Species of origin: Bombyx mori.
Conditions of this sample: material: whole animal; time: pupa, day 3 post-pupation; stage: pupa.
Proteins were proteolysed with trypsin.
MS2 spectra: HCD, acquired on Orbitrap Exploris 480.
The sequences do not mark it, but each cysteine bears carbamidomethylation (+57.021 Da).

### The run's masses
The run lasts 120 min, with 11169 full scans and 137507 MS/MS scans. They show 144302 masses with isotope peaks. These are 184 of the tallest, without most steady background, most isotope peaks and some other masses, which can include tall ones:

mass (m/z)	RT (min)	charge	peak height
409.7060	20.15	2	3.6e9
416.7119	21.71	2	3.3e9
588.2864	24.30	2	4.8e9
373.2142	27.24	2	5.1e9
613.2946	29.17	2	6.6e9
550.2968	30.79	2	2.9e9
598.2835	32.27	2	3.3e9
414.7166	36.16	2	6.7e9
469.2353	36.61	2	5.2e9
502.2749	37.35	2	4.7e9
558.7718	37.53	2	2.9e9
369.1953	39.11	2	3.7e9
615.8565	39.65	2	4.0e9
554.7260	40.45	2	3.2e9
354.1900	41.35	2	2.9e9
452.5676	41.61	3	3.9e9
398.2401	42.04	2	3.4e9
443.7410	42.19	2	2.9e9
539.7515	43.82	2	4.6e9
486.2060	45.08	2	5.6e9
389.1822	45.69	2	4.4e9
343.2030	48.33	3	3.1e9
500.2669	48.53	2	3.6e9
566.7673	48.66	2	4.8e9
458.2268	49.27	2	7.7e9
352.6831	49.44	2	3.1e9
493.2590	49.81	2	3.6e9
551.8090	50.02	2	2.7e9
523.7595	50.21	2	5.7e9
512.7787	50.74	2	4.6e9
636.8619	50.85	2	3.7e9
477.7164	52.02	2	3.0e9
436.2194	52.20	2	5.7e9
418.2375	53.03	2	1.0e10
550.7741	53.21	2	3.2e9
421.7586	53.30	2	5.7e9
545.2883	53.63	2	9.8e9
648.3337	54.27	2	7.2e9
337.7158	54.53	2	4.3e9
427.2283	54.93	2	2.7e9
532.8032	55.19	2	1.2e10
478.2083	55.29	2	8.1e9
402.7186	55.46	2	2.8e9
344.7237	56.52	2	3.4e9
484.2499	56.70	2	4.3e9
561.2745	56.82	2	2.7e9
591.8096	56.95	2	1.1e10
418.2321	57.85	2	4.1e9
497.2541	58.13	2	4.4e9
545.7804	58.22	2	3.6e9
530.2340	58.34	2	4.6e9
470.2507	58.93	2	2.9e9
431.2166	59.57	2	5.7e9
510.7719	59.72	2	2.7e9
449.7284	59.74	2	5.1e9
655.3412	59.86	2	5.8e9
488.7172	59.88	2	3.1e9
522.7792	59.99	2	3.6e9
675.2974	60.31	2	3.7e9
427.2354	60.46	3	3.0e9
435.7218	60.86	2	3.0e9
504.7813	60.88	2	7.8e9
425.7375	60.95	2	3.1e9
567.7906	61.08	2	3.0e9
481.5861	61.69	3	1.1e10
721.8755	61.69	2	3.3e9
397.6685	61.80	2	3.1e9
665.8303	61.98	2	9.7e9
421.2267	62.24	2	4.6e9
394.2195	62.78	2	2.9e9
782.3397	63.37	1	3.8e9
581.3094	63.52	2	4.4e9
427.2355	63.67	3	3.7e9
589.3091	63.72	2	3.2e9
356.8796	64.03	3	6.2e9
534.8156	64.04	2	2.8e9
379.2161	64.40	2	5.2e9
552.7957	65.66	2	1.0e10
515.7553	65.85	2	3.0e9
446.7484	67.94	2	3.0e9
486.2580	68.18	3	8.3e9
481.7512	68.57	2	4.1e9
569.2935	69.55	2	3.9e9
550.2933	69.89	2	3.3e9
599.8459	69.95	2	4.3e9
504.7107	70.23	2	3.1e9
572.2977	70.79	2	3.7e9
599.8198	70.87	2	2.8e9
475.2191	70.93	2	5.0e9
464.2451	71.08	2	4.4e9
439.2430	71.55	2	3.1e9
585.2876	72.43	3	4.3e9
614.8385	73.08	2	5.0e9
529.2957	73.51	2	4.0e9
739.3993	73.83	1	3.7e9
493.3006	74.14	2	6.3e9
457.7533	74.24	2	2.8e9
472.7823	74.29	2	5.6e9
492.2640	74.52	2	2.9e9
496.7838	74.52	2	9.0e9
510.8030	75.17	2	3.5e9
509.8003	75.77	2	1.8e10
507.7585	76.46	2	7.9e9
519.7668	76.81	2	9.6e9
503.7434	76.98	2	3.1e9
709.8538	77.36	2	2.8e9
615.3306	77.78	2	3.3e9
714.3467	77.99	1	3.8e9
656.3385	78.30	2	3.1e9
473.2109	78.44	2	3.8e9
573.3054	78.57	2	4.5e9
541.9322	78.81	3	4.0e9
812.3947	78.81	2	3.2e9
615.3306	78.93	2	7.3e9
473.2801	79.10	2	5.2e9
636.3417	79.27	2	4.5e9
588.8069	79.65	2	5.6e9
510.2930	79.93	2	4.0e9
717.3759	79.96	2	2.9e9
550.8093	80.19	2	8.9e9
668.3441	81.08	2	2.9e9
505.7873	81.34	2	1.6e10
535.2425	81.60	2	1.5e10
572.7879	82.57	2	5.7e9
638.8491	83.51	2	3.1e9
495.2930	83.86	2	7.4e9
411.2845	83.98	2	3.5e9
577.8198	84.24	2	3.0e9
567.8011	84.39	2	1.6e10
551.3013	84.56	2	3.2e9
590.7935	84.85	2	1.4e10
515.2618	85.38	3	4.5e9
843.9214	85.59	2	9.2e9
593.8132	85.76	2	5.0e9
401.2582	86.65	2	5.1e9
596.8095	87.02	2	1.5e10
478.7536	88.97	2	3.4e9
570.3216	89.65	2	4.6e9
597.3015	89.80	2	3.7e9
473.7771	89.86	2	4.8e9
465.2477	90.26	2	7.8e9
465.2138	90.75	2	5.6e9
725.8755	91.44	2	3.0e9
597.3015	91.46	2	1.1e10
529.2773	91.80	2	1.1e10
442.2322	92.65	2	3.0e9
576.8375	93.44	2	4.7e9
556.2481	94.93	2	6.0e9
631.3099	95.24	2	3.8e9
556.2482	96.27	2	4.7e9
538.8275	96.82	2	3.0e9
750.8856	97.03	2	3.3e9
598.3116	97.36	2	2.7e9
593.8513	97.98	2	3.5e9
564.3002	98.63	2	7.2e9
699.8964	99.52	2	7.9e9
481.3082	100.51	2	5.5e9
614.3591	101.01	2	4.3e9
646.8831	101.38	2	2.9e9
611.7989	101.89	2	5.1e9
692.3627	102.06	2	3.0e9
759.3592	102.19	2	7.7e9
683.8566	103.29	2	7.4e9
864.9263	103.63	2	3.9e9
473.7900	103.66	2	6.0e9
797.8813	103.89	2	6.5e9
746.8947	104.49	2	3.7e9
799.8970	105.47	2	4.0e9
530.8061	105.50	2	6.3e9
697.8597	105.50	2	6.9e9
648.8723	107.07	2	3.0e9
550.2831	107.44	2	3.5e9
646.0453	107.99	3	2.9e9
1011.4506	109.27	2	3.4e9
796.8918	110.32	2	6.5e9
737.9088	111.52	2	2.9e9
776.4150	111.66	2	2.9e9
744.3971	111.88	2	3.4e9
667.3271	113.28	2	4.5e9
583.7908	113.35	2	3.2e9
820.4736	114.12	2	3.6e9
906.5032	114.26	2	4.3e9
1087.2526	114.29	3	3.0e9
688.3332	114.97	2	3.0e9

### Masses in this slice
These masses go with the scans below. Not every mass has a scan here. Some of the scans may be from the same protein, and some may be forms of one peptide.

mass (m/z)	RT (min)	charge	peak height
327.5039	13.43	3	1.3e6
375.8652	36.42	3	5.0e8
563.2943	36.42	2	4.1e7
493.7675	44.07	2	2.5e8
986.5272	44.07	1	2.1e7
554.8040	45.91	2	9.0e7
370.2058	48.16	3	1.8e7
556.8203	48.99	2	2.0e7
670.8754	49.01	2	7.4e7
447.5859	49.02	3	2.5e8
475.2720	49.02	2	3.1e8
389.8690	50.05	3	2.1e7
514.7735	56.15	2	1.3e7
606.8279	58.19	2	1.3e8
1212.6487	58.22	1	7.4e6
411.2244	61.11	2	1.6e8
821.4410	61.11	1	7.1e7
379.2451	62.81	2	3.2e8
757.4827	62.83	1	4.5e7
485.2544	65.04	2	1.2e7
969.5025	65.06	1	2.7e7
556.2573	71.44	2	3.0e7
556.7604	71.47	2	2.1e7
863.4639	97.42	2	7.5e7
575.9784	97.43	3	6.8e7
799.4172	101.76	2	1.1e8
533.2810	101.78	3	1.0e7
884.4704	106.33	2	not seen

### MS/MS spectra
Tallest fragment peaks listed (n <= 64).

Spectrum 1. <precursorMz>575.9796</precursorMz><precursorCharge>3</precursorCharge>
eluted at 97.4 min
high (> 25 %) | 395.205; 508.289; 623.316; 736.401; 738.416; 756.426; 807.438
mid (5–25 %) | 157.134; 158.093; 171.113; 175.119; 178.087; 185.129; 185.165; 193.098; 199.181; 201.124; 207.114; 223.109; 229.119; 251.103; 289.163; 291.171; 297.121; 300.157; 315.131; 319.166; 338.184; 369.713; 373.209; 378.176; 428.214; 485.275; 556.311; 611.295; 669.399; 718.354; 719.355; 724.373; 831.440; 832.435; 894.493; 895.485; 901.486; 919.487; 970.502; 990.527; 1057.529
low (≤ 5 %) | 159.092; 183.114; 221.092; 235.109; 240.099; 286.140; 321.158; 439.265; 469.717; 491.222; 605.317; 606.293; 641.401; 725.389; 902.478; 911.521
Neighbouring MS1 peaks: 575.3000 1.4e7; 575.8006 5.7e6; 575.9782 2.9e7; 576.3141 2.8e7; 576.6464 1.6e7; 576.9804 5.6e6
Top hit: KLQDALSYAIDIGYR 99%
Protein: NADP-dependent oxidoreductase domain-containing protein (A0A8R2AQ67)
Marked peaks: 157.134 is AL-CO internal, 158.093 is y1-NH3, 171.113 is IG internal, 175.119 is y1, 183.114 is LS-H2O internal, 185.129 is AL internal, 193.098 is GY-CO internal, 201.124 is LS internal, 207.114 is YA-CO internal, 221.092 is GY internal, 223.109 is SY-CO internal, 229.119 is ID internal, 235.109 is YA internal, 251.103 is SY internal, 286.140 is DIG internal, 300.157 is DAL internal, 315.131 is QDA internal, 321.158 is y2-NH3, 338.184 is y2, 369.713 is b7-H2O^2, 378.176 is y3-NH3, 395.205 is y3, 428.214 is LQDA internal, 485.275 is b4, 508.289 is y4, 556.311 is b5, 606.293 is y5-NH3, 623.316 is y5, 641.401 is a6, 669.399 is b6, 736.401 is y6, 738.416 is b7-H2O, 756.426 is b7, 807.438 is y7, 901.486 is b8-H2O, 919.487 is b8, 970.502 is y8, 990.527 is b9, 1057.529 is y9

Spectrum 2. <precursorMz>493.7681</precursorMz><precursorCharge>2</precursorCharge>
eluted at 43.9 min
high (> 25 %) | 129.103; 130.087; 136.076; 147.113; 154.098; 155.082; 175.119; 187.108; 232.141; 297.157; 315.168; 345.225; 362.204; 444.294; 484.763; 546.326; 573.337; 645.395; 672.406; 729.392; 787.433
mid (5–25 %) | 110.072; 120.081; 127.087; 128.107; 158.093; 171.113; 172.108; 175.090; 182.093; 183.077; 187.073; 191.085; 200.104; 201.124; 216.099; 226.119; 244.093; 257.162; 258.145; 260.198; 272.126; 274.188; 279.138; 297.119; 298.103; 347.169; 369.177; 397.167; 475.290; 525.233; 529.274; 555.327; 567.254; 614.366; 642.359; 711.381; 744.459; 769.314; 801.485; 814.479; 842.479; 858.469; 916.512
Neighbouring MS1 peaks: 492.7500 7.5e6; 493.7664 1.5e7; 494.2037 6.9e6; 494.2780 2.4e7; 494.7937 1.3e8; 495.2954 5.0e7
Top hit: QADVEVAVR 99%
Protein: NADP-dependent oxidoreductase domain-containing protein (A0A8R2AQ67)
Marked peaks: 158.093 is y1-NH3, 171.113 is VA internal, 172.108 is a2, 175.119 is y1, 182.093 is b2-H2O, 183.077 is b2-NH3, 187.073 is AD internal, 200.104 is b2, 257.162 is y2-NH3, 274.188 is y2, 297.119 is b3-H2O, 298.103 is b3-NH3, 345.225 is y3, 444.294 is y4, 484.763 is precursor-H2O^2, 525.233 is b5-H2O, 555.327 is y5-H2O, 573.337 is y5, 672.406 is y6, 787.433 is y7, 858.469 is y8

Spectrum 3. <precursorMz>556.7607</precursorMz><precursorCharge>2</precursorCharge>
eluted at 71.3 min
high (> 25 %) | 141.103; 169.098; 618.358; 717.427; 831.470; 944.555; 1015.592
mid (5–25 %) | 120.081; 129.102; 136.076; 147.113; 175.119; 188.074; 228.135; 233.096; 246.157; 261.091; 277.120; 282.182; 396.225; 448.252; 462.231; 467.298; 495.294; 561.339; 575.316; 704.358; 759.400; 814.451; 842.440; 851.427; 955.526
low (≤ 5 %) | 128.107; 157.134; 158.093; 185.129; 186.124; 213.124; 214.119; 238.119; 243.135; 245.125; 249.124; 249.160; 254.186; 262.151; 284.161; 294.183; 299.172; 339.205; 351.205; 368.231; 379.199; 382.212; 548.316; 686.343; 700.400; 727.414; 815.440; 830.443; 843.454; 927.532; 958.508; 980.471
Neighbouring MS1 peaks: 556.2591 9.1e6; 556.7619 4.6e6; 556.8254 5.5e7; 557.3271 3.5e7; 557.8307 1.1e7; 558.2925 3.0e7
Top hit: MEFEITDAR isolated at M+1 99%
Protein: NADP-dependent oxidoreductase domain-containing protein (A0A8R2AQ67)
Marked peaks: 120.081 is imm F, 158.093 is y1-NH3, 175.119 is y1, 233.096 is a2, 246.157 is y2, 261.091 is b2, 462.231 is y4, 575.316 is y5, 686.343 is y6-H2O, 704.358 is y6, 851.427 is y7, 980.471 is y8

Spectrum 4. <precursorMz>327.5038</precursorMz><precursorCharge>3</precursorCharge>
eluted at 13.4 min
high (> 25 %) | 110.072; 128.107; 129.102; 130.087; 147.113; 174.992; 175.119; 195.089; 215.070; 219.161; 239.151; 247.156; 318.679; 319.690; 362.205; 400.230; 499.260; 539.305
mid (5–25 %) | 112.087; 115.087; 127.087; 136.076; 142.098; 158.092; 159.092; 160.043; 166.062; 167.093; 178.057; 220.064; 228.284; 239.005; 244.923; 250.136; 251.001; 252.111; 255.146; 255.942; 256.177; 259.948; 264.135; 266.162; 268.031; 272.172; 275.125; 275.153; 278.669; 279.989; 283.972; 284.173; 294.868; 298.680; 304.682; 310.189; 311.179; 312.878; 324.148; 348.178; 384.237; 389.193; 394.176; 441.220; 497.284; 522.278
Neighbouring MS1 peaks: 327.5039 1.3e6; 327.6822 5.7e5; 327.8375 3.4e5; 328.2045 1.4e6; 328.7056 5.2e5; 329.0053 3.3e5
Top hit: VWHHHHK 80%
Protein: NADP-dependent oxidoreductase domain-containing protein (A0A8R2AQ67), if the peptide is right
Marked peaks: 110.072 is imm H, 129.102 is y1-H2O, 130.087 is y1-NH3, 147.113 is y1, 159.092 is imm W, 266.162 is y2-H2O, 284.173 is y2, 348.178 is y5^2, 441.220 is y6^2

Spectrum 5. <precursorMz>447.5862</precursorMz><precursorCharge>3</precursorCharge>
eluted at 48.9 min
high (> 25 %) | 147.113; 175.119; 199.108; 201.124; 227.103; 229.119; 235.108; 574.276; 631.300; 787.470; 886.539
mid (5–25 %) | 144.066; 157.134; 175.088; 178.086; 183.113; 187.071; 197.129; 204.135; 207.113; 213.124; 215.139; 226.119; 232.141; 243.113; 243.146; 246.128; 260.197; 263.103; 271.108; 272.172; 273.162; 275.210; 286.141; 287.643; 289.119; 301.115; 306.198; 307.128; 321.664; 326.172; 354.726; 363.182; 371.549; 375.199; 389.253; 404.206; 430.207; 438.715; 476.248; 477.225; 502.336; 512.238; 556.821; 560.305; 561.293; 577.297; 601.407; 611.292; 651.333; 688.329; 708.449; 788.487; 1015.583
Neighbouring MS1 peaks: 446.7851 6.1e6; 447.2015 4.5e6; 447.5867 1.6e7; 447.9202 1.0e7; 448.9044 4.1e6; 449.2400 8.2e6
Top hit: VEPEVGEVINKK 99%
Protein: NADP-dependent oxidoreductase domain-containing protein (A0A8R2AQ67)
Marked peaks: 147.113 is y1, 201.124 is a2, 229.119 is b2, 275.210 is y2, 286.141 is EVG internal, 326.172 is b3, 371.549 is y10^3, 389.253 is y3, 502.336 is y4, 512.238 is PEVGE internal, 556.821 is y10^2, 601.407 is y5, 787.470 is y7, 886.539 is y8, 1015.583 is y9

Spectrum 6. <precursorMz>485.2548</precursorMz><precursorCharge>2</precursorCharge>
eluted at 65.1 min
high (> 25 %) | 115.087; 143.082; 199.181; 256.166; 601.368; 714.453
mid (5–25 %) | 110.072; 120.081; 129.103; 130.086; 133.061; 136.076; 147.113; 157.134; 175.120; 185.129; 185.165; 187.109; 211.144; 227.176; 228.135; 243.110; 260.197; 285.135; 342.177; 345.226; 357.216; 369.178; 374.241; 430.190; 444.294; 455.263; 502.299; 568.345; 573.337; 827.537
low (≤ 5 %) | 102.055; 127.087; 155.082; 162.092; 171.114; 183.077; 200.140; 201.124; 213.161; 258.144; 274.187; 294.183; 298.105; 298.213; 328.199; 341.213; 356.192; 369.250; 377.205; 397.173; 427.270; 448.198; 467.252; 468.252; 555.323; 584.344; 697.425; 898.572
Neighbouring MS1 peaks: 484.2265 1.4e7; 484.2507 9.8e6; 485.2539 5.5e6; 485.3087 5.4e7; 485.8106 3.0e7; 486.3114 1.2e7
Compared with scan 2, the neutral mass is about 17.03 Da lighter. Shared peaks include scan 2's y1, y2, y3, y4 and y5. Moved by the same mass: scan 2's b2 to 183.077.
Top hit: (-17.03)-QADVEVAVR 90%
Protein: NADP-dependent oxidoreductase domain-containing protein (A0A8R2AQ67)
Marked peaks: 102.055 is imm E, 155.082 is a2, 175.120 is y1, 183.077 is b2, 274.187 is y2, 298.105 is b3, 328.199 is y3-NH3, 345.226 is y3, 369.178 is a4, 397.173 is b4, 427.270 is y4-NH3, 444.294 is y4, 555.323 is y5-H2O, 573.337 is y5
Probably mixed in: AALIVQNLK/2 at m/z 485.31, with 143.082 is b2, 147.113 is y1, 256.166 is b3, 260.197 is y2, 369.250 is b4, 374.241 is y3, 502.299 is y4, 601.368 is y5, 714.453 is y6, 827.537 is y7, 898.572 is y8

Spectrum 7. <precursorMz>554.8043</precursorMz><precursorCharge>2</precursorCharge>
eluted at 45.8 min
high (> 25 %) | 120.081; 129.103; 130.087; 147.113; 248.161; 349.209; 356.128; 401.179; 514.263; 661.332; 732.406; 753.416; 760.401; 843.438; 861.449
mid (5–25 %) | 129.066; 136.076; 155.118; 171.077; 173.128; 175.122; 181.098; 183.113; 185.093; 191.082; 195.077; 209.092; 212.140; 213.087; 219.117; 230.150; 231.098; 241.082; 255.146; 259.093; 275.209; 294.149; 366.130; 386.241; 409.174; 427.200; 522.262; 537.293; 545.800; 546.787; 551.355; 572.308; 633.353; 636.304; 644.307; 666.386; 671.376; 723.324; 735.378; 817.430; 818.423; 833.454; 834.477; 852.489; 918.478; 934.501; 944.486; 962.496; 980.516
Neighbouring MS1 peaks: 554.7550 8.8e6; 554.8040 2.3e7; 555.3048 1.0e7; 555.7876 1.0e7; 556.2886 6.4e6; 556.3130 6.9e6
Top hit: REDIFVTTK 50%; alternatively REDLFVTTK 50%
Protein: NADP-dependent oxidoreductase domain-containing protein (A0A8R2AQ67)
Marked peaks (top candidate): 120.081 is imm F, 129.103 is y1-H2O, 130.087 is y1-NH3, 147.113 is y1, 230.150 is y2-H2O, 248.161 is y2, 349.209 is y3, 401.179 is b3, 514.263 is b4, 545.800 is precursor-H2O^2, 644.307 is b5-NH3, 661.332 is b5, 732.406 is a6, 760.401 is b6, 833.454 is a7, 843.438 is b7-H2O, 861.449 is b7, 934.501 is a8, 944.486 is b8-H2O, 962.496 is b8

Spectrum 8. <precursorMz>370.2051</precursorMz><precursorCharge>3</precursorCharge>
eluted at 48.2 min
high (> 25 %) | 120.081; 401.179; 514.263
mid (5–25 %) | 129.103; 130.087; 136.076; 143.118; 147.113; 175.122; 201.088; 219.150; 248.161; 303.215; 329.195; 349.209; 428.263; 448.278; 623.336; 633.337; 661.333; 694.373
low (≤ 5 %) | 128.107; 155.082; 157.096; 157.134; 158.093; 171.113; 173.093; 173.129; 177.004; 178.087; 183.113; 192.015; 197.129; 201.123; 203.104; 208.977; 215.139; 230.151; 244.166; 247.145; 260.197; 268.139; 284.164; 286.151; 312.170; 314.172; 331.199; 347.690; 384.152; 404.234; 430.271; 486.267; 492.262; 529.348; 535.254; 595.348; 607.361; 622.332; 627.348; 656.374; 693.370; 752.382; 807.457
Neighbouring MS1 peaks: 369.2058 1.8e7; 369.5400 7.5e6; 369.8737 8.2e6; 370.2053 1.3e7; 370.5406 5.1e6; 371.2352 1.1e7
Top hit: REDIFVTTK 50%; alternatively REDLFVTTK 50%
Protein: NADP-dependent oxidoreductase domain-containing protein (A0A8R2AQ67)
Marked peaks (top candidate): 120.081 is imm F, 129.103 is y1-H2O, 130.087 is y1-NH3, 147.113 is y1, 173.129 is VT-CO internal, 183.113 is VT-H2O internal, 201.123 is VT internal, 203.104 is TT internal, 219.150 is FV-CO internal, 230.151 is y2-H2O, 247.145 is FV internal, 248.161 is y2, 268.139 is b2-H2O, 286.151 is b2, 331.199 is y3-H2O, 349.209 is y3, 384.152 is b3-NH3, 401.179 is b3, 430.271 is y4-H2O, 448.278 is y4, 486.267 is a4, 514.263 is b4, 595.348 is y5, 633.337 is a5, 661.333 is b5

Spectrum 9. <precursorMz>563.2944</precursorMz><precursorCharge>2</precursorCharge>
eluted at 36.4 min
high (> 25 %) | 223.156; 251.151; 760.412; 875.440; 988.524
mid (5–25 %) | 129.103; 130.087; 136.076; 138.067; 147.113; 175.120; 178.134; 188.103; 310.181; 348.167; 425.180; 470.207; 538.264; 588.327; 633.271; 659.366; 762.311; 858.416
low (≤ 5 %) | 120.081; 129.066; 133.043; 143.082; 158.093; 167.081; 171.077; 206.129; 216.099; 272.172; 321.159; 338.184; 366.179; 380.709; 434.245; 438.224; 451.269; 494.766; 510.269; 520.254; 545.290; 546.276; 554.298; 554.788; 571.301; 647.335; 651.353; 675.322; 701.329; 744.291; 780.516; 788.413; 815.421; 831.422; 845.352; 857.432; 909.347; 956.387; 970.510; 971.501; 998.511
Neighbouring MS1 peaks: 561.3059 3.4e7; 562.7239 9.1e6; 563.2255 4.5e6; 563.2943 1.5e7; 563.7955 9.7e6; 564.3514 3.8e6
Top hit: HIDTAHLYR 99%
Protein: NADP-dependent oxidoreductase domain-containing protein (A0A8R2AQ67)
Marked peaks: 136.076 is imm Y, 158.093 is y1-NH3, 175.120 is y1, 223.156 is a2, 251.151 is b2, 321.159 is y2-NH3, 338.184 is y2, 348.167 is b3-H2O, 366.179 is b3, 380.709 is y6^2, 425.180 is DTAH internal, 434.245 is y3-NH3, 438.224 is y7^2, 451.269 is y3, 494.766 is y8^2, 510.269 is a5, 520.254 is b5-H2O, 538.264 is b5, 554.788 is precursor-NH3^2, 571.301 is y4-NH3, 588.327 is y4, 659.366 is y5, 675.322 is b6, 760.412 is y6, 788.413 is b7, 857.432 is y7-H2O, 858.416 is y7-NH3, 875.440 is y7, 970.510 is y8-H2O, 971.501 is y8-NH3, 988.524 is y8
Probably mixed in: NTM(+15.99)EYCYK/2 at m/z 562.72, with 147.113 is y1, 216.099 is b2, 470.207 is y3, 633.271 is y4, 762.311 is y5, 909.347 is y6

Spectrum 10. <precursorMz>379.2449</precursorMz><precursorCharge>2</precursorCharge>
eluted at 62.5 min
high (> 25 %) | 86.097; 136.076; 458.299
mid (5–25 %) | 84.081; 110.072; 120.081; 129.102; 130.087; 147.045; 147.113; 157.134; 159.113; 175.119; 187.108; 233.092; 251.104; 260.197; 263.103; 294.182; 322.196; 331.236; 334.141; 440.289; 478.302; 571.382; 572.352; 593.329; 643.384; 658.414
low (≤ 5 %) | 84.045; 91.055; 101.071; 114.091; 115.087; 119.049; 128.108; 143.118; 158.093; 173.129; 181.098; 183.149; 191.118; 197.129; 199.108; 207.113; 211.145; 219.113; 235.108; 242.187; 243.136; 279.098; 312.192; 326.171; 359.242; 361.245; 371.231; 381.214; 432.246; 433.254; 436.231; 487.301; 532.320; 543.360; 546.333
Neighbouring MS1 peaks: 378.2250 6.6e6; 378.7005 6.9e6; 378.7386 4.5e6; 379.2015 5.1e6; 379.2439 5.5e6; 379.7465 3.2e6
Top hit: VSIPTIK 95%
Protein: NADP-dependent oxidoreductase domain-containing protein (A0A8R2AQ67)
Marked peaks: 84.081 is imm K-NH3, 86.097 is imm L/I, 129.102 is y1-H2O, 130.087 is y1-NH3, 147.113 is y1, 159.113 is a2, 187.108 is b2, 242.187 is y2-H2O, 260.197 is y2, 294.182 is IPT-H2O internal, 312.192 is IPT internal, 361.245 is y3, 440.289 is y4-H2O, 458.299 is y4, 571.382 is y5, 658.414 is y6

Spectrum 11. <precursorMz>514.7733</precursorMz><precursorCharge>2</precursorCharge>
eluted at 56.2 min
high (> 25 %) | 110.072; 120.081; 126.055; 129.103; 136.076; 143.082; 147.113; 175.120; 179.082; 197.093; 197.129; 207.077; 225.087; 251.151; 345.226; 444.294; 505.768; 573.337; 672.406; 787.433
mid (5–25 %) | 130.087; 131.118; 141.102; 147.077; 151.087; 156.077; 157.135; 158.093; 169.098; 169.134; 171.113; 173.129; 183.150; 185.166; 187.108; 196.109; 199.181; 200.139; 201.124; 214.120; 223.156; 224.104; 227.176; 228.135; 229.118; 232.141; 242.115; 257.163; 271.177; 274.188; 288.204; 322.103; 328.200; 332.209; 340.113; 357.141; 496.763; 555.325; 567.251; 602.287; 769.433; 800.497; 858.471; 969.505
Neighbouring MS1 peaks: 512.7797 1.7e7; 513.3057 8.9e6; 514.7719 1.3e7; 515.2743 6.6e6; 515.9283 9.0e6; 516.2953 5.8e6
Relative to scan 2, the neutral mass is about 42.01 Da heavier. The peaks in common include scan 2's y1, y2, y3, y4, y5, y6, y7 and y8. Moved by the same mass: scan 2's b2 to 242.115.
Top hit: (+42.01)-QADVEVAVR 85%
Protein: NADP-dependent oxidoreductase domain-containing protein (A0A8R2AQ67)
Marked peaks: 143.082 is a1, 158.093 is y1-NH3, 171.113 is VA internal, 175.120 is y1, 201.124 is VE-CO internal, 214.120 is a2, 224.104 is b2-H2O, 225.087 is b2-NH3, 229.118 is VE internal, 242.115 is b2, 257.163 is y2-NH3, 274.188 is y2, 328.200 is y3-NH3, 340.113 is b3-NH3, 345.226 is y3, 357.141 is b3, 444.294 is y4, 505.768 is precursor-H2O^2, 555.325 is y5-H2O, 573.337 is y5, 672.406 is y6, 787.433 is y7, 858.471 is y8

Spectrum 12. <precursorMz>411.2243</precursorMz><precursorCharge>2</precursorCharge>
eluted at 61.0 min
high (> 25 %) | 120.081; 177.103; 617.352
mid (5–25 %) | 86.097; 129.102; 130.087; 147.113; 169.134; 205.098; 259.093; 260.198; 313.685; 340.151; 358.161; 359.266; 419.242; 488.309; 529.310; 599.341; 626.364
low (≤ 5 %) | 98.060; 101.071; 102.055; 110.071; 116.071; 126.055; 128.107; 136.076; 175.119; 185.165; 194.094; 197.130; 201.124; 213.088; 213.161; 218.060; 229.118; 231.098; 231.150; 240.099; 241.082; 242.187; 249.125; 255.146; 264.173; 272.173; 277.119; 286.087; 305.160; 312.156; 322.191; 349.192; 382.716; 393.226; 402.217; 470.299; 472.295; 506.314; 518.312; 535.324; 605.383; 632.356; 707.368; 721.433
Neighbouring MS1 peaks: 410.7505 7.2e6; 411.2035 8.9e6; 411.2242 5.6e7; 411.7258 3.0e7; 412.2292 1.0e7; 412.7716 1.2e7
Top hit: GFEEVLK 99%
Protein: NADP-dependent oxidoreductase domain-containing protein (A0A8R2AQ67)
Marked peaks: 86.097 is imm L/I, 102.055 is imm E, 120.081 is imm F, 129.102 is y1-H2O, 130.087 is y1-NH3, 147.113 is y1, 177.103 is a2, 185.165 is VL-CO internal, 201.124 is EV-CO internal, 205.098 is b2, 213.161 is VL internal, 229.118 is EV internal, 231.098 is EE-CO internal, 241.082 is EE-H2O internal, 242.187 is y2-H2O, 249.125 is FE-CO internal, 259.093 is EE internal, 260.198 is y2, 277.119 is FE internal, 340.151 is EEV-H2O internal, 358.161 is EEV internal, 359.266 is y3, 382.716 is y6^2, 402.217 is precursor-H2O^2, 470.299 is y4-H2O, 488.309 is y4, 599.341 is y5-H2O, 617.352 is y5

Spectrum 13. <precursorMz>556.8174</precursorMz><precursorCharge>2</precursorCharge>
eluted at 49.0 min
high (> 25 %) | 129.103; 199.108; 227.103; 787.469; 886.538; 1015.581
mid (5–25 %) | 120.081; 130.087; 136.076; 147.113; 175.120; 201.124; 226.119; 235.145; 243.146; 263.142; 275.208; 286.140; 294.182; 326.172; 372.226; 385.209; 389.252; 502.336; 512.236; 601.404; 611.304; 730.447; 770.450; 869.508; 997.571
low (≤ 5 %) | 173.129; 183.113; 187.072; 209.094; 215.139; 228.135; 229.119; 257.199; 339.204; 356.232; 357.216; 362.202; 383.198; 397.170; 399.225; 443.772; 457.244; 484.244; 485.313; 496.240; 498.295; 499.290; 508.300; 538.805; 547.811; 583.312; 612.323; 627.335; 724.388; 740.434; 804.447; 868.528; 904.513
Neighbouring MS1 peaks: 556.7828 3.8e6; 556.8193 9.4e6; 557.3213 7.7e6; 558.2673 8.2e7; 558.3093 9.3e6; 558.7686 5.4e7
Relative to scan 5, this peptide measures about 228.12 Da lighter. The two peak together, so the shorter may have broken off the longer in the ion source. Shared peaks include that scan's y1, y2, y3, y4, y5, y7, y8 and y9.
Top hit: PEVGEVINKK 99%
Protein: NADP-dependent oxidoreductase domain-containing protein (A0A8R2AQ67)
Marked peaks: 129.103 is y1-H2O, 130.087 is y1-NH3, 147.113 is y1, 187.072 is GE internal, 199.108 is a2, 201.124 is EV-CO internal, 209.094 is b2-H2O, 227.103 is b2, 228.135 is IN internal, 229.119 is EV internal, 243.146 is NK internal, 257.199 is y2-H2O, 275.208 is y2, 286.140 is EVG internal, 326.172 is b3, 356.232 is INK internal, 357.216 is y6-NH3^2, 372.226 is y3-NH3, 385.209 is VGEV internal, 389.252 is y3, 399.225 is GEVI internal, 443.772 is y8^2, 484.244 is a5, 485.313 is y4-NH3, 499.290 is y9-H2O^2, 502.336 is y4, 512.236 is b5, 547.811 is precursor-H2O^2, 583.312 is a6, 601.404 is y5, 611.304 is b6, 724.388 is b7, 730.447 is y6, 787.469 is y7, 868.528 is y8-H2O, 869.508 is y8-NH3, 886.538 is y8, 997.571 is y9-H2O, 1015.581 is y9

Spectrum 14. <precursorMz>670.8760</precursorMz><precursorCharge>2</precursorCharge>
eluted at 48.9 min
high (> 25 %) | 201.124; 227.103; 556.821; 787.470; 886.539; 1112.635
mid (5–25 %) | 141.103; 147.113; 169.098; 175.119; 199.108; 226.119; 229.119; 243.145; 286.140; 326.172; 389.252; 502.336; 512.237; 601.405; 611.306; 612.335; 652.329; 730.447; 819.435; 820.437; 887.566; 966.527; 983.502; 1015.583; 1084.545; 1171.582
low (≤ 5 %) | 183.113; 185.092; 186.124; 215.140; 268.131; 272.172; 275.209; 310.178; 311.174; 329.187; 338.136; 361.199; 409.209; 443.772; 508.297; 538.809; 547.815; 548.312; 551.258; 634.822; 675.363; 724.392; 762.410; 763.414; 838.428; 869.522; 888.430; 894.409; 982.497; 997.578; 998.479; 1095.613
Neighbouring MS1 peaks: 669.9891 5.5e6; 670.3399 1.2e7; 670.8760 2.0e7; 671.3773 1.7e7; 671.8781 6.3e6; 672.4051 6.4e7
The same neutral mass as scan 5, at another charge and at about the same time. Shared peaks include that scan's y2, y3, y4, y5, y7, y8, y9 and y10^2.
Top hit: VEPEVGEVINKK 99%
Protein: NADP-dependent oxidoreductase domain-containing protein (A0A8R2AQ67)
Marked peaks: 147.113 is y1, 199.108 is EP-CO internal, 201.124 is a2, 227.103 is EP internal, 229.119 is b2, 243.145 is NK internal, 268.131 is EVG-H2O internal, 275.209 is y2, 286.140 is EVG internal, 326.172 is b3, 389.252 is y3, 443.772 is y8^2, 502.336 is y4, 508.297 is y9^2, 512.237 is PEVGE internal, 547.815 is y10-H2O^2, 548.312 is y10-NH3^2, 556.821 is y10^2, 601.405 is y5, 611.306 is b6, 612.335 is y11-H2O^2, 730.447 is y6, 787.470 is y7, 886.539 is y8, 997.578 is y9-H2O, 1015.583 is y9, 1095.613 is y10-NH3, 1112.635 is y10

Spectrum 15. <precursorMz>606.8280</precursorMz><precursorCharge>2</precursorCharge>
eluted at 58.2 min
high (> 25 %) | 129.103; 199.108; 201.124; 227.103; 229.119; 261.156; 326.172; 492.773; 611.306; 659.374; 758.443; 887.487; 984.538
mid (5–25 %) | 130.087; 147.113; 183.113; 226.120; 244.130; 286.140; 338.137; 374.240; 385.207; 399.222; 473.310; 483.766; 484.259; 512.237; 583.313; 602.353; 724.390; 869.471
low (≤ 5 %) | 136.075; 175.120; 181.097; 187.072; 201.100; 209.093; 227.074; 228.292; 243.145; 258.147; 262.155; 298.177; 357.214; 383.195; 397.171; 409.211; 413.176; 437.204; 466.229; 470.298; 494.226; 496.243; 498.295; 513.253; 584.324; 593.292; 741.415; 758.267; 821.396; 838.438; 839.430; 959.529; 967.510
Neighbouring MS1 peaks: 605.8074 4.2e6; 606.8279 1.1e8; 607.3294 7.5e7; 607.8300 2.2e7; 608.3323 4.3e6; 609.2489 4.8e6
Compared with scan 5, this peptide measures about 128.10 Da lighter. Recurring here: that scan's b2, b3 and y1. Shifted by that mass: scan 5's y3 to 261.156 (y2 here), y4 to 374.240 (y3 here), y5 to 473.310 (y4 here), y7 to 659.374 (y6 here), y8 to 758.443 (y7 here).
Top hit: VEPEVGEVINK 99%
Protein: NADP-dependent oxidoreductase domain-containing protein (A0A8R2AQ67)
Marked peaks: 129.103 is y1-H2O, 130.087 is y1-NH3, 147.113 is y1, 187.072 is GE internal, 199.108 is EP-CO internal, 201.124 is a2, 209.093 is EP-H2O internal, 227.103 is EP internal, 229.119 is b2, 243.145 is y2-H2O, 244.130 is y2-NH3, 261.156 is y2, 286.140 is EVG internal, 298.177 is a3, 326.172 is b3, 357.214 is y3-NH3, 374.240 is y3, 383.195 is PEVG internal, 385.207 is VGEV internal, 399.222 is GEVI internal, 437.204 is b4-H2O, 473.310 is y4, 483.766 is y9-H2O^2, 484.259 is y9-NH3^2, 492.773 is y9^2, 512.237 is PEVGE internal, 583.313 is a6, 593.292 is b6-H2O, 602.353 is y5, 611.306 is b6, 659.374 is y6, 741.415 is y7-NH3, 758.443 is y7, 869.471 is y8-H2O, 887.487 is y8, 967.510 is y9-NH3, 984.538 is y9

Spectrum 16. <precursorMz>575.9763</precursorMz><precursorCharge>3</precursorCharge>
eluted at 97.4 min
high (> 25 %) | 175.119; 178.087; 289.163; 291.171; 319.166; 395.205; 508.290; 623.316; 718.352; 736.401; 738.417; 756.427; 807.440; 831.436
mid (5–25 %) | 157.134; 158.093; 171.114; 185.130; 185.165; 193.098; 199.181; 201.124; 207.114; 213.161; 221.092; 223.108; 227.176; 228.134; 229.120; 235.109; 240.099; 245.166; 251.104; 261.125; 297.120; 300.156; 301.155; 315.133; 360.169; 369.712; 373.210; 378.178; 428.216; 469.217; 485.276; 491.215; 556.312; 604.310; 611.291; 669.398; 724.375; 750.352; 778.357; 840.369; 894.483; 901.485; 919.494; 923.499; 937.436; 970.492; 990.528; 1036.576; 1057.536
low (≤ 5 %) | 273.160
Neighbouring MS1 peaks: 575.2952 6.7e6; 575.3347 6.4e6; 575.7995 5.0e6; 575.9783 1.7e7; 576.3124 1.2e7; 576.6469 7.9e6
Same precursor as scan 1 and at about the same time. The peaks in common include that scan's b9, y1, y3, y4, y5, y6, y7 and y9.
Top hit: KLQDALSYAIDIGYR 99%
Protein: NADP-dependent oxidoreductase domain-containing protein (A0A8R2AQ67)
Marked peaks: 157.134 is AL-CO internal, 158.093 is y1-NH3, 171.114 is IG internal, 175.119 is y1, 185.130 is AL internal, 193.098 is GY-CO internal, 201.124 is LS internal, 207.114 is YA-CO internal, 221.092 is GY internal, 223.108 is SY-CO internal, 229.120 is ID internal, 235.109 is YA internal, 251.104 is SY internal, 300.156 is DAL internal, 315.133 is QDA internal, 369.712 is b7-H2O^2, 378.178 is y3-NH3, 395.205 is y3, 428.216 is LQDA internal, 485.276 is b4, 508.290 is y4, 556.312 is b5, 623.316 is y5, 669.398 is b6, 736.401 is y6, 738.417 is b7-H2O, 756.427 is b7, 807.440 is y7, 901.485 is b8-H2O, 919.494 is b8, 990.528 is b9, 1057.536 is y9

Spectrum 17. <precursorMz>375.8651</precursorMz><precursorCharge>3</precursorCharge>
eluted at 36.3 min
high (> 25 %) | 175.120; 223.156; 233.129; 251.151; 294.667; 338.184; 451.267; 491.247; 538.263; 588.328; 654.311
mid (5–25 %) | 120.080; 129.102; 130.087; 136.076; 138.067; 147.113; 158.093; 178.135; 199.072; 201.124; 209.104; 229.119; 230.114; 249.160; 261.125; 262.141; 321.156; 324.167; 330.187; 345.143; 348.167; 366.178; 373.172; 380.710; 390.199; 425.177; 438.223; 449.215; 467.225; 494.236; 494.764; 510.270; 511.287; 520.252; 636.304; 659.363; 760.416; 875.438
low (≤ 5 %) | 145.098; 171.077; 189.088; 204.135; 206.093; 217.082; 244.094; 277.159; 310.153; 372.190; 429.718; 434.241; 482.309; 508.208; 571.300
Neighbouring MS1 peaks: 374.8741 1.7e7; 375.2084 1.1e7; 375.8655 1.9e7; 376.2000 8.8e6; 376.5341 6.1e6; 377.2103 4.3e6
Same neutral mass as scan 9, in a different charge state and at about the same time. Recurring here: scan 9's y3, y4, y5, y6, y6^2, y7, y7^2 and y8^2.
Top hit: HIDTAHLYR 99%
Protein: NADP-dependent oxidoreductase domain-containing protein (A0A8R2AQ67)
Marked peaks: 136.076 is imm Y, 158.093 is y1-NH3, 175.120 is y1, 189.088 is DT-CO internal, 199.072 is DT-H2O internal, 201.124 is ID-CO internal, 209.104 is AH internal, 217.082 is DT internal, 223.156 is a2, 229.119 is ID internal, 251.151 is b2, 294.667 is y4^2, 310.153 is TAH internal, 321.156 is y2-NH3, 330.187 is y5^2, 338.184 is y2, 348.167 is b3-H2O, 366.178 is b3, 380.710 is y6^2, 425.177 is DTAH internal, 434.241 is y3-NH3, 438.223 is y7^2, 449.215 is b4-H2O, 451.267 is y3, 467.225 is b4, 494.764 is y8^2, 510.270 is a5, 520.252 is b5-H2O, 538.263 is b5, 571.300 is y4-NH3, 588.328 is y4, 659.363 is y5, 760.416 is y6, 875.438 is y7

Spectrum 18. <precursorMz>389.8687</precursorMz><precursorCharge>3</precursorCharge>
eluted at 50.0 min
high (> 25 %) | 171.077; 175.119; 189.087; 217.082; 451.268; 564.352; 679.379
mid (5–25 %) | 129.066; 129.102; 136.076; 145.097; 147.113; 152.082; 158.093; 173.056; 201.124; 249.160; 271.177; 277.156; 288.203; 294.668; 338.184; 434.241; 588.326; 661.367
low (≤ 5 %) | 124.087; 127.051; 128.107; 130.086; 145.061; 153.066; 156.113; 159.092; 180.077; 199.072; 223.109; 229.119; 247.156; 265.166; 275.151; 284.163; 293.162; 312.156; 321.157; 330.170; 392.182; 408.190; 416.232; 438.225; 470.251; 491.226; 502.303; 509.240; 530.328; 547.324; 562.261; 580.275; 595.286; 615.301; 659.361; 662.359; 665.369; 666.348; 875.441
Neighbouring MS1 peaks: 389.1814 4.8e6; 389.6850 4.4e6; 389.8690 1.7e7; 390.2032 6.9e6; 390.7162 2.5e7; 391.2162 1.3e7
Compared with scan 9, the neutral mass is about 42.01 Da heavier. The peaks in common include scan 9's y1, y2, y3, y4, y5, y7 and y7^2. Moved by the same mass: scan 9's b2 to 293.162, b3 to 408.190, b5 to 580.275.
Top hit: (+42.01)-HIDTAHLYR 90%
Protein: NADP-dependent oxidoreductase domain-containing protein (A0A8R2AQ67)
Marked peaks: 136.076 is imm Y, 152.082 is a1, 158.093 is y1-NH3, 175.119 is y1, 180.077 is b1, 265.166 is a2, 275.151 is b2-H2O, 293.162 is b2, 294.668 is y4^2, 312.156 is IDT-H2O internal, 321.157 is y2-NH3, 330.170 is IDT internal, 338.184 is y2, 408.190 is b3, 434.241 is y3-NH3, 438.225 is y7^2, 451.268 is y3, 491.226 is b4-H2O, 509.240 is b4, 562.261 is b5-H2O, 580.275 is b5, 588.326 is y4, 659.361 is y5, 875.441 is y7

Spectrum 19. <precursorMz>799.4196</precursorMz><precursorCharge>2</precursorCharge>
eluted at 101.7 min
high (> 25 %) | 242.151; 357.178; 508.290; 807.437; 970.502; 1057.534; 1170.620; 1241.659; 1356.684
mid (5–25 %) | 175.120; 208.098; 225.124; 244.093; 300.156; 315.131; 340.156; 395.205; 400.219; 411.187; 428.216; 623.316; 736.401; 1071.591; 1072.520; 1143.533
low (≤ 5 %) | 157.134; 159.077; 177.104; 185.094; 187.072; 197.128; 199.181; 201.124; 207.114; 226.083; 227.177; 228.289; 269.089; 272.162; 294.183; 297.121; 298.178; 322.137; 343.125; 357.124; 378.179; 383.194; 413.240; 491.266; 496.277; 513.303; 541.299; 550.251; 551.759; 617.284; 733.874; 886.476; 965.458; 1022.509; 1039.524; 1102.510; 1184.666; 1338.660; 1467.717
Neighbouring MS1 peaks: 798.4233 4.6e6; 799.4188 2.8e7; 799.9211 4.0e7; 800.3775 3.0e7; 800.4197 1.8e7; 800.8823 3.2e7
Against scan 16, this peptide measures about 128.08 Da lighter. Recurring here: scan 16's y1, y3, y4, y5, y6, y7 and y9.
Top hit: LQDALSYAIDIGYR 99%
Protein: NADP-dependent oxidoreductase domain-containing protein (A0A8R2AQ67)
Marked peaks: 159.077 is DA-CO internal, 175.120 is y1, 187.072 is DA internal, 201.124 is LS internal, 225.124 is b2-NH3, 242.151 is b2, 244.093 is QD internal, 272.162 is ALS internal, 300.156 is DAL internal, 315.131 is QDA internal, 340.156 is b3-NH3, 357.178 is b3, 378.179 is y3-NH3, 395.205 is y3, 400.219 is a4, 411.187 is b4-NH3, 413.240 is AIDI internal, 428.216 is b4, 491.266 is y4-NH3, 508.290 is y4, 513.303 is a5, 541.299 is b5, 623.316 is y5, 733.874 is y13-H2O^2, 736.401 is y6, 807.437 is y7, 970.502 is y8, 1039.524 is y9-H2O, 1057.534 is y9, 1170.620 is y10, 1241.659 is y11, 1356.684 is y12, 1467.717 is y13-NH3

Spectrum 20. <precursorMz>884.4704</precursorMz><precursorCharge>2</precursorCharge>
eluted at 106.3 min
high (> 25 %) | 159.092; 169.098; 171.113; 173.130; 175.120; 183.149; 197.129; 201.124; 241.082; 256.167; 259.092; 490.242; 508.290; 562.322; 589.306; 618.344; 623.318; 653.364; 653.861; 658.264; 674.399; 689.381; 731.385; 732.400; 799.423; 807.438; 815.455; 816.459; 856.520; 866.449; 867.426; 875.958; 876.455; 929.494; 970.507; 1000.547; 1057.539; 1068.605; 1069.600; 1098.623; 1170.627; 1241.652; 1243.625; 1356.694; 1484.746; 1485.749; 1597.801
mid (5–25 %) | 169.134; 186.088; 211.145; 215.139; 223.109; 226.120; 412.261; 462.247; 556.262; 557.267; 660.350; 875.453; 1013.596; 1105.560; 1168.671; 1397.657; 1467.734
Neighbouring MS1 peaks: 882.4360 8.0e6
Compared with scan 1, this peptide measures about 42.01 Da heavier. The peaks in common include that scan's y1, y4, y5, y7, y8 and y9.
Top hit: (+42.01)-KLQDALSYAIDIGYR 90%
Protein: NADP-dependent oxidoreductase domain-containing protein (A0A8R2AQ67)
Marked peaks: 171.113 is b1, 175.120 is y1, 412.261 is b3, 508.290 is y4, 623.318 is y5, 799.423 is y14^2, 807.438 is y7, 875.453 is precursor-H2O^2, 875.958 is precursor-NH3^2, 876.455 is precursor-NH3^2 isotope, 970.507 is y8, 1057.539 is y9, 1170.627 is y10, 1241.652 is y11, 1243.625 is b11-NH3, 1356.694 is y12, 1467.734 is y13-NH3, 1484.746 is y13, 1485.749 is y13 isotope

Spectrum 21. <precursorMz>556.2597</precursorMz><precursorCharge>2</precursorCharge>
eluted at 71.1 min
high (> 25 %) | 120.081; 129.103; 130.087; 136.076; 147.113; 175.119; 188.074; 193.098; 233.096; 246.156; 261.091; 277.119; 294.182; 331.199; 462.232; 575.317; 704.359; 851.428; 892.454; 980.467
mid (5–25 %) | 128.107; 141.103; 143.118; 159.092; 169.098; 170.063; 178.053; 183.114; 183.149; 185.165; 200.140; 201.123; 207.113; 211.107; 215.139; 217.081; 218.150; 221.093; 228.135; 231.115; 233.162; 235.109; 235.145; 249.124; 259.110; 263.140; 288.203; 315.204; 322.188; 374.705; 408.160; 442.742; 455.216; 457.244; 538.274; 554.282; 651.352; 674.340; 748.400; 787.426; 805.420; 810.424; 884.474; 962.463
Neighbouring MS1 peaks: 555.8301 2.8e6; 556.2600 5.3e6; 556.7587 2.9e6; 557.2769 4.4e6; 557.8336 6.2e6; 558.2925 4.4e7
Top hit: MEFEITDAR 99%
Protein: NADP-dependent oxidoreductase domain-containing protein (A0A8R2AQ67)
Marked peaks: 120.081 is imm F, 175.119 is y1, 215.139 is IT internal, 217.081 is TD internal, 233.096 is a2, 246.156 is y2, 249.124 is EF-CO internal, 259.110 is EF-H2O internal, 261.091 is b2, 277.119 is EF internal, 408.160 is b3, 462.232 is y4, 575.317 is y5, 704.359 is y6, 851.428 is y7, 962.463 is y8-H2O, 980.467 is y8

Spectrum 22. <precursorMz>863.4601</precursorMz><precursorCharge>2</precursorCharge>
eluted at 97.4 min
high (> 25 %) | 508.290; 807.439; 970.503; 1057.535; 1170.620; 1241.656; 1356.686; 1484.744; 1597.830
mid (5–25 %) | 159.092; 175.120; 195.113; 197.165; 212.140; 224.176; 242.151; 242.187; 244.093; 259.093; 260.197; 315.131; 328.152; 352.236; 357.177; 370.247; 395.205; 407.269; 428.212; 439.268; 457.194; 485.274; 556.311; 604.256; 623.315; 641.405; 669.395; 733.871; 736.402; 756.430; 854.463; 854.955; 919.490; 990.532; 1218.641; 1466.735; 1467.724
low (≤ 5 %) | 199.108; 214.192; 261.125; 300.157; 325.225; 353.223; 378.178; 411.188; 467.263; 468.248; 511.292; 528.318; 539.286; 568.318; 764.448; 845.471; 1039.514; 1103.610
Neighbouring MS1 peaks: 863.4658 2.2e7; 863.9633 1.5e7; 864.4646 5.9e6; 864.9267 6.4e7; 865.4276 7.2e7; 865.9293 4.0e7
Same neutral mass as scan 16, at another charge and at about the same time. Recurring here: that scan's b9, y1, y3, y4, y5, y6, y7 and y9.
Top hit: KLQDALSYAIDIGYR 99%
Protein: NADP-dependent oxidoreductase domain-containing protein (A0A8R2AQ67)
Marked peaks: 175.120 is y1, 214.192 is a2, 224.176 is b2-H2O, 242.151 is LQ internal, 242.187 is b2, 244.093 is QD internal, 300.157 is DAL internal, 315.131 is QDA internal, 352.236 is b3-H2O, 353.223 is b3-NH3, 357.177 is LQD internal, 370.247 is b3, 378.178 is y3-NH3, 395.205 is y3, 428.212 is LQDA internal, 467.263 is b4-H2O, 468.248 is b4-NH3, 485.274 is b4, 508.290 is y4, 528.318 is a5, 539.286 is b5-NH3, 556.311 is b5, 623.315 is y5, 641.405 is a6, 669.395 is b6, 733.871 is y13-H2O^2, 736.402 is y6, 756.430 is b7, 807.439 is y7, 854.463 is precursor-H2O^2, 854.955 is precursor-NH3^2, 919.490 is b8, 970.503 is y8, 990.532 is b9, 1057.535 is y9, 1103.610 is b10, 1170.620 is y10, 1218.641 is b11, 1241.656 is y11, 1356.686 is y12, 1466.735 is y13-H2O, 1467.724 is y13-NH3, 1484.744 is y13, 1597.830 is y14

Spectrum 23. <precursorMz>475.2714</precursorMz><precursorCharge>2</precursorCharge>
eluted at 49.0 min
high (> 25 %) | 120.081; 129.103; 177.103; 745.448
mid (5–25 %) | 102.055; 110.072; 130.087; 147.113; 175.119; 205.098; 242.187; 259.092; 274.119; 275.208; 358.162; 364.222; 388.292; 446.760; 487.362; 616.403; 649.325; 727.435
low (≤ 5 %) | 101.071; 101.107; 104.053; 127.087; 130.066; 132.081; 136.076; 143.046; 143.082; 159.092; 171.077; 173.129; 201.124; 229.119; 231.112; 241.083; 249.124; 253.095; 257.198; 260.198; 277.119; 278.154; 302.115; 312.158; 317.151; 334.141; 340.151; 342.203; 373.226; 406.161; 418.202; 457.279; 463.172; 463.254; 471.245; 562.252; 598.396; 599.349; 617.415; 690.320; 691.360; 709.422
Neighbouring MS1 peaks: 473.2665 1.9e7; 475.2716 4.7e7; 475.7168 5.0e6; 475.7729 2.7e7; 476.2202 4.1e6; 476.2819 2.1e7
Against scan 12, this peptide measures about 128.09 Da heavier. Recurring here: that scan's b2 and y1. Moved by the same mass, divided by the ion's charge: that scan's y2 to 388.292 (y3 here), y3 to 487.362 (y4 here), y4 to 616.403 (y5 here), y5 to 745.448 (y6 here), y6^2 to 446.760 (y7^2 here).
Top hit: GFEEVLKK 99%
Protein: NADP-dependent oxidoreductase domain-containing protein (A0A8R2AQ67)
Marked peaks: 101.107 is imm K, 102.055 is imm E, 120.081 is imm F, 129.103 is y1-H2O, 130.087 is y1-NH3, 147.113 is y1, 177.103 is a2, 201.124 is EV-CO internal, 205.098 is b2, 229.119 is EV internal, 241.083 is EE-H2O internal, 242.187 is LK internal, 249.124 is FE-CO internal, 257.198 is y2-H2O, 259.092 is EE internal, 275.208 is y2, 277.119 is FE internal, 334.141 is b3, 340.151 is EEV-H2O internal, 342.203 is EVL internal, 358.162 is EEV internal, 364.222 is y6-H2O^2, 373.226 is y6^2, 388.292 is y3, 406.161 is FEE internal, 446.760 is y7^2, 471.245 is EEVL internal, 487.362 is y4, 562.252 is b5, 598.396 is y5-H2O, 616.403 is y5, 727.435 is y6-H2O, 745.448 is y6

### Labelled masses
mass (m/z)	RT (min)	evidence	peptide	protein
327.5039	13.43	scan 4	VWHHHHK (uncertain)	NADP-dependent oxidoreductase domain-containing protein (A0A8R2AQ67), if the peptide is right
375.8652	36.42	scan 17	HIDTAHLYR	NADP-dependent oxidoreductase domain-containing protein (A0A8R2AQ67)
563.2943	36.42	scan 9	HIDTAHLYR	NADP-dependent oxidoreductase domain-containing protein (A0A8R2AQ67)
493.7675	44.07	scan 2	QADVEVAVR	NADP-dependent oxidoreductase domain-containing protein (A0A8R2AQ67)
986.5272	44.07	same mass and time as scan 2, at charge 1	QADVEVAVR	NADP-dependent oxidoreductase domain-containing protein (A0A8R2AQ67)
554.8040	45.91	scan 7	REDIFVTTK (I or L uncertain)	NADP-dependent oxidoreductase domain-containing protein (A0A8R2AQ67)
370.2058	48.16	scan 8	REDIFVTTK (I or L uncertain)	NADP-dependent oxidoreductase domain-containing protein (A0A8R2AQ67)
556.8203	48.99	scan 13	PEVGEVINKK	NADP-dependent oxidoreductase domain-containing protein (A0A8R2AQ67)
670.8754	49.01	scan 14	VEPEVGEVINKK	NADP-dependent oxidoreductase domain-containing protein (A0A8R2AQ67)
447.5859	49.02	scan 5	VEPEVGEVINKK	NADP-dependent oxidoreductase domain-containing protein (A0A8R2AQ67)
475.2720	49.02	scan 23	GFEEVLKK	NADP-dependent oxidoreductase domain-containing protein (A0A8R2AQ67)
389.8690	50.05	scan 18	(+42.01)-HIDTAHLYR	NADP-dependent oxidoreductase domain-containing protein (A0A8R2AQ67)
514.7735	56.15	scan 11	(+42.01)-QADVEVAVR	NADP-dependent oxidoreductase domain-containing protein (A0A8R2AQ67)
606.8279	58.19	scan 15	VEPEVGEVINK	NADP-dependent oxidoreductase domain-containing protein (A0A8R2AQ67)
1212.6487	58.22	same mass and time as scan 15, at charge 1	VEPEVGEVINK	NADP-dependent oxidoreductase domain-containing protein (A0A8R2AQ67)
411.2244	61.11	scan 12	GFEEVLK	NADP-dependent oxidoreductase domain-containing protein (A0A8R2AQ67)
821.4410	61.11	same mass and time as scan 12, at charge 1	GFEEVLK	NADP-dependent oxidoreductase domain-containing protein (A0A8R2AQ67)
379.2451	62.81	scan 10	VSIPTIK	NADP-dependent oxidoreductase domain-containing protein (A0A8R2AQ67)
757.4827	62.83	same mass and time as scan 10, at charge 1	VSIPTIK	NADP-dependent oxidoreductase domain-containing protein (A0A8R2AQ67)
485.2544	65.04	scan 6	(-17.03)-QADVEVAVR	NADP-dependent oxidoreductase domain-containing protein (A0A8R2AQ67)
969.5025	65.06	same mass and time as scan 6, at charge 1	(-17.03)-QADVEVAVR	NADP-dependent oxidoreductase domain-containing protein (A0A8R2AQ67)
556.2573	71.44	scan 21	MEFEITDAR	NADP-dependent oxidoreductase domain-containing protein (A0A8R2AQ67)
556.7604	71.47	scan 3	MEFEITDAR isolated at M+1	NADP-dependent oxidoreductase domain-containing protein (A0A8R2AQ67)
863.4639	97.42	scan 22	KLQDALSYAIDIGYR	NADP-dependent oxidoreductase domain-containing protein (A0A8R2AQ67)
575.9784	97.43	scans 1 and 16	KLQDALSYAIDIGYR	NADP-dependent oxidoreductase domain-containing protein (A0A8R2AQ67)
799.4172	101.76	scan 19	LQDALSYAIDIGYR	NADP-dependent oxidoreductase domain-containing protein (A0A8R2AQ67)
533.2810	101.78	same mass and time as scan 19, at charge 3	LQDALSYAIDIGYR	NADP-dependent oxidoreductase domain-containing protein (A0A8R2AQ67)
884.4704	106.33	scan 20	(+42.01)-KLQDALSYAIDIGYR	NADP-dependent oxidoreductase domain-containing protein (A0A8R2AQ67)

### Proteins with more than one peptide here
- Scans 1, 2, 3, 5, 6, 7, 8, 9, 10, 11, 12, 13, 14, 15, 16, 17, 18, 19, 20, 21, 22 and 23: 12 peptides of NADP-dependent oxidoreductase domain-containing protein (A0A8R2AQ67). These scans cover residues 4-10, 32-76, 84-92, 100-108 and 147-154 of its 341 residues. Scan 4 may belong here too.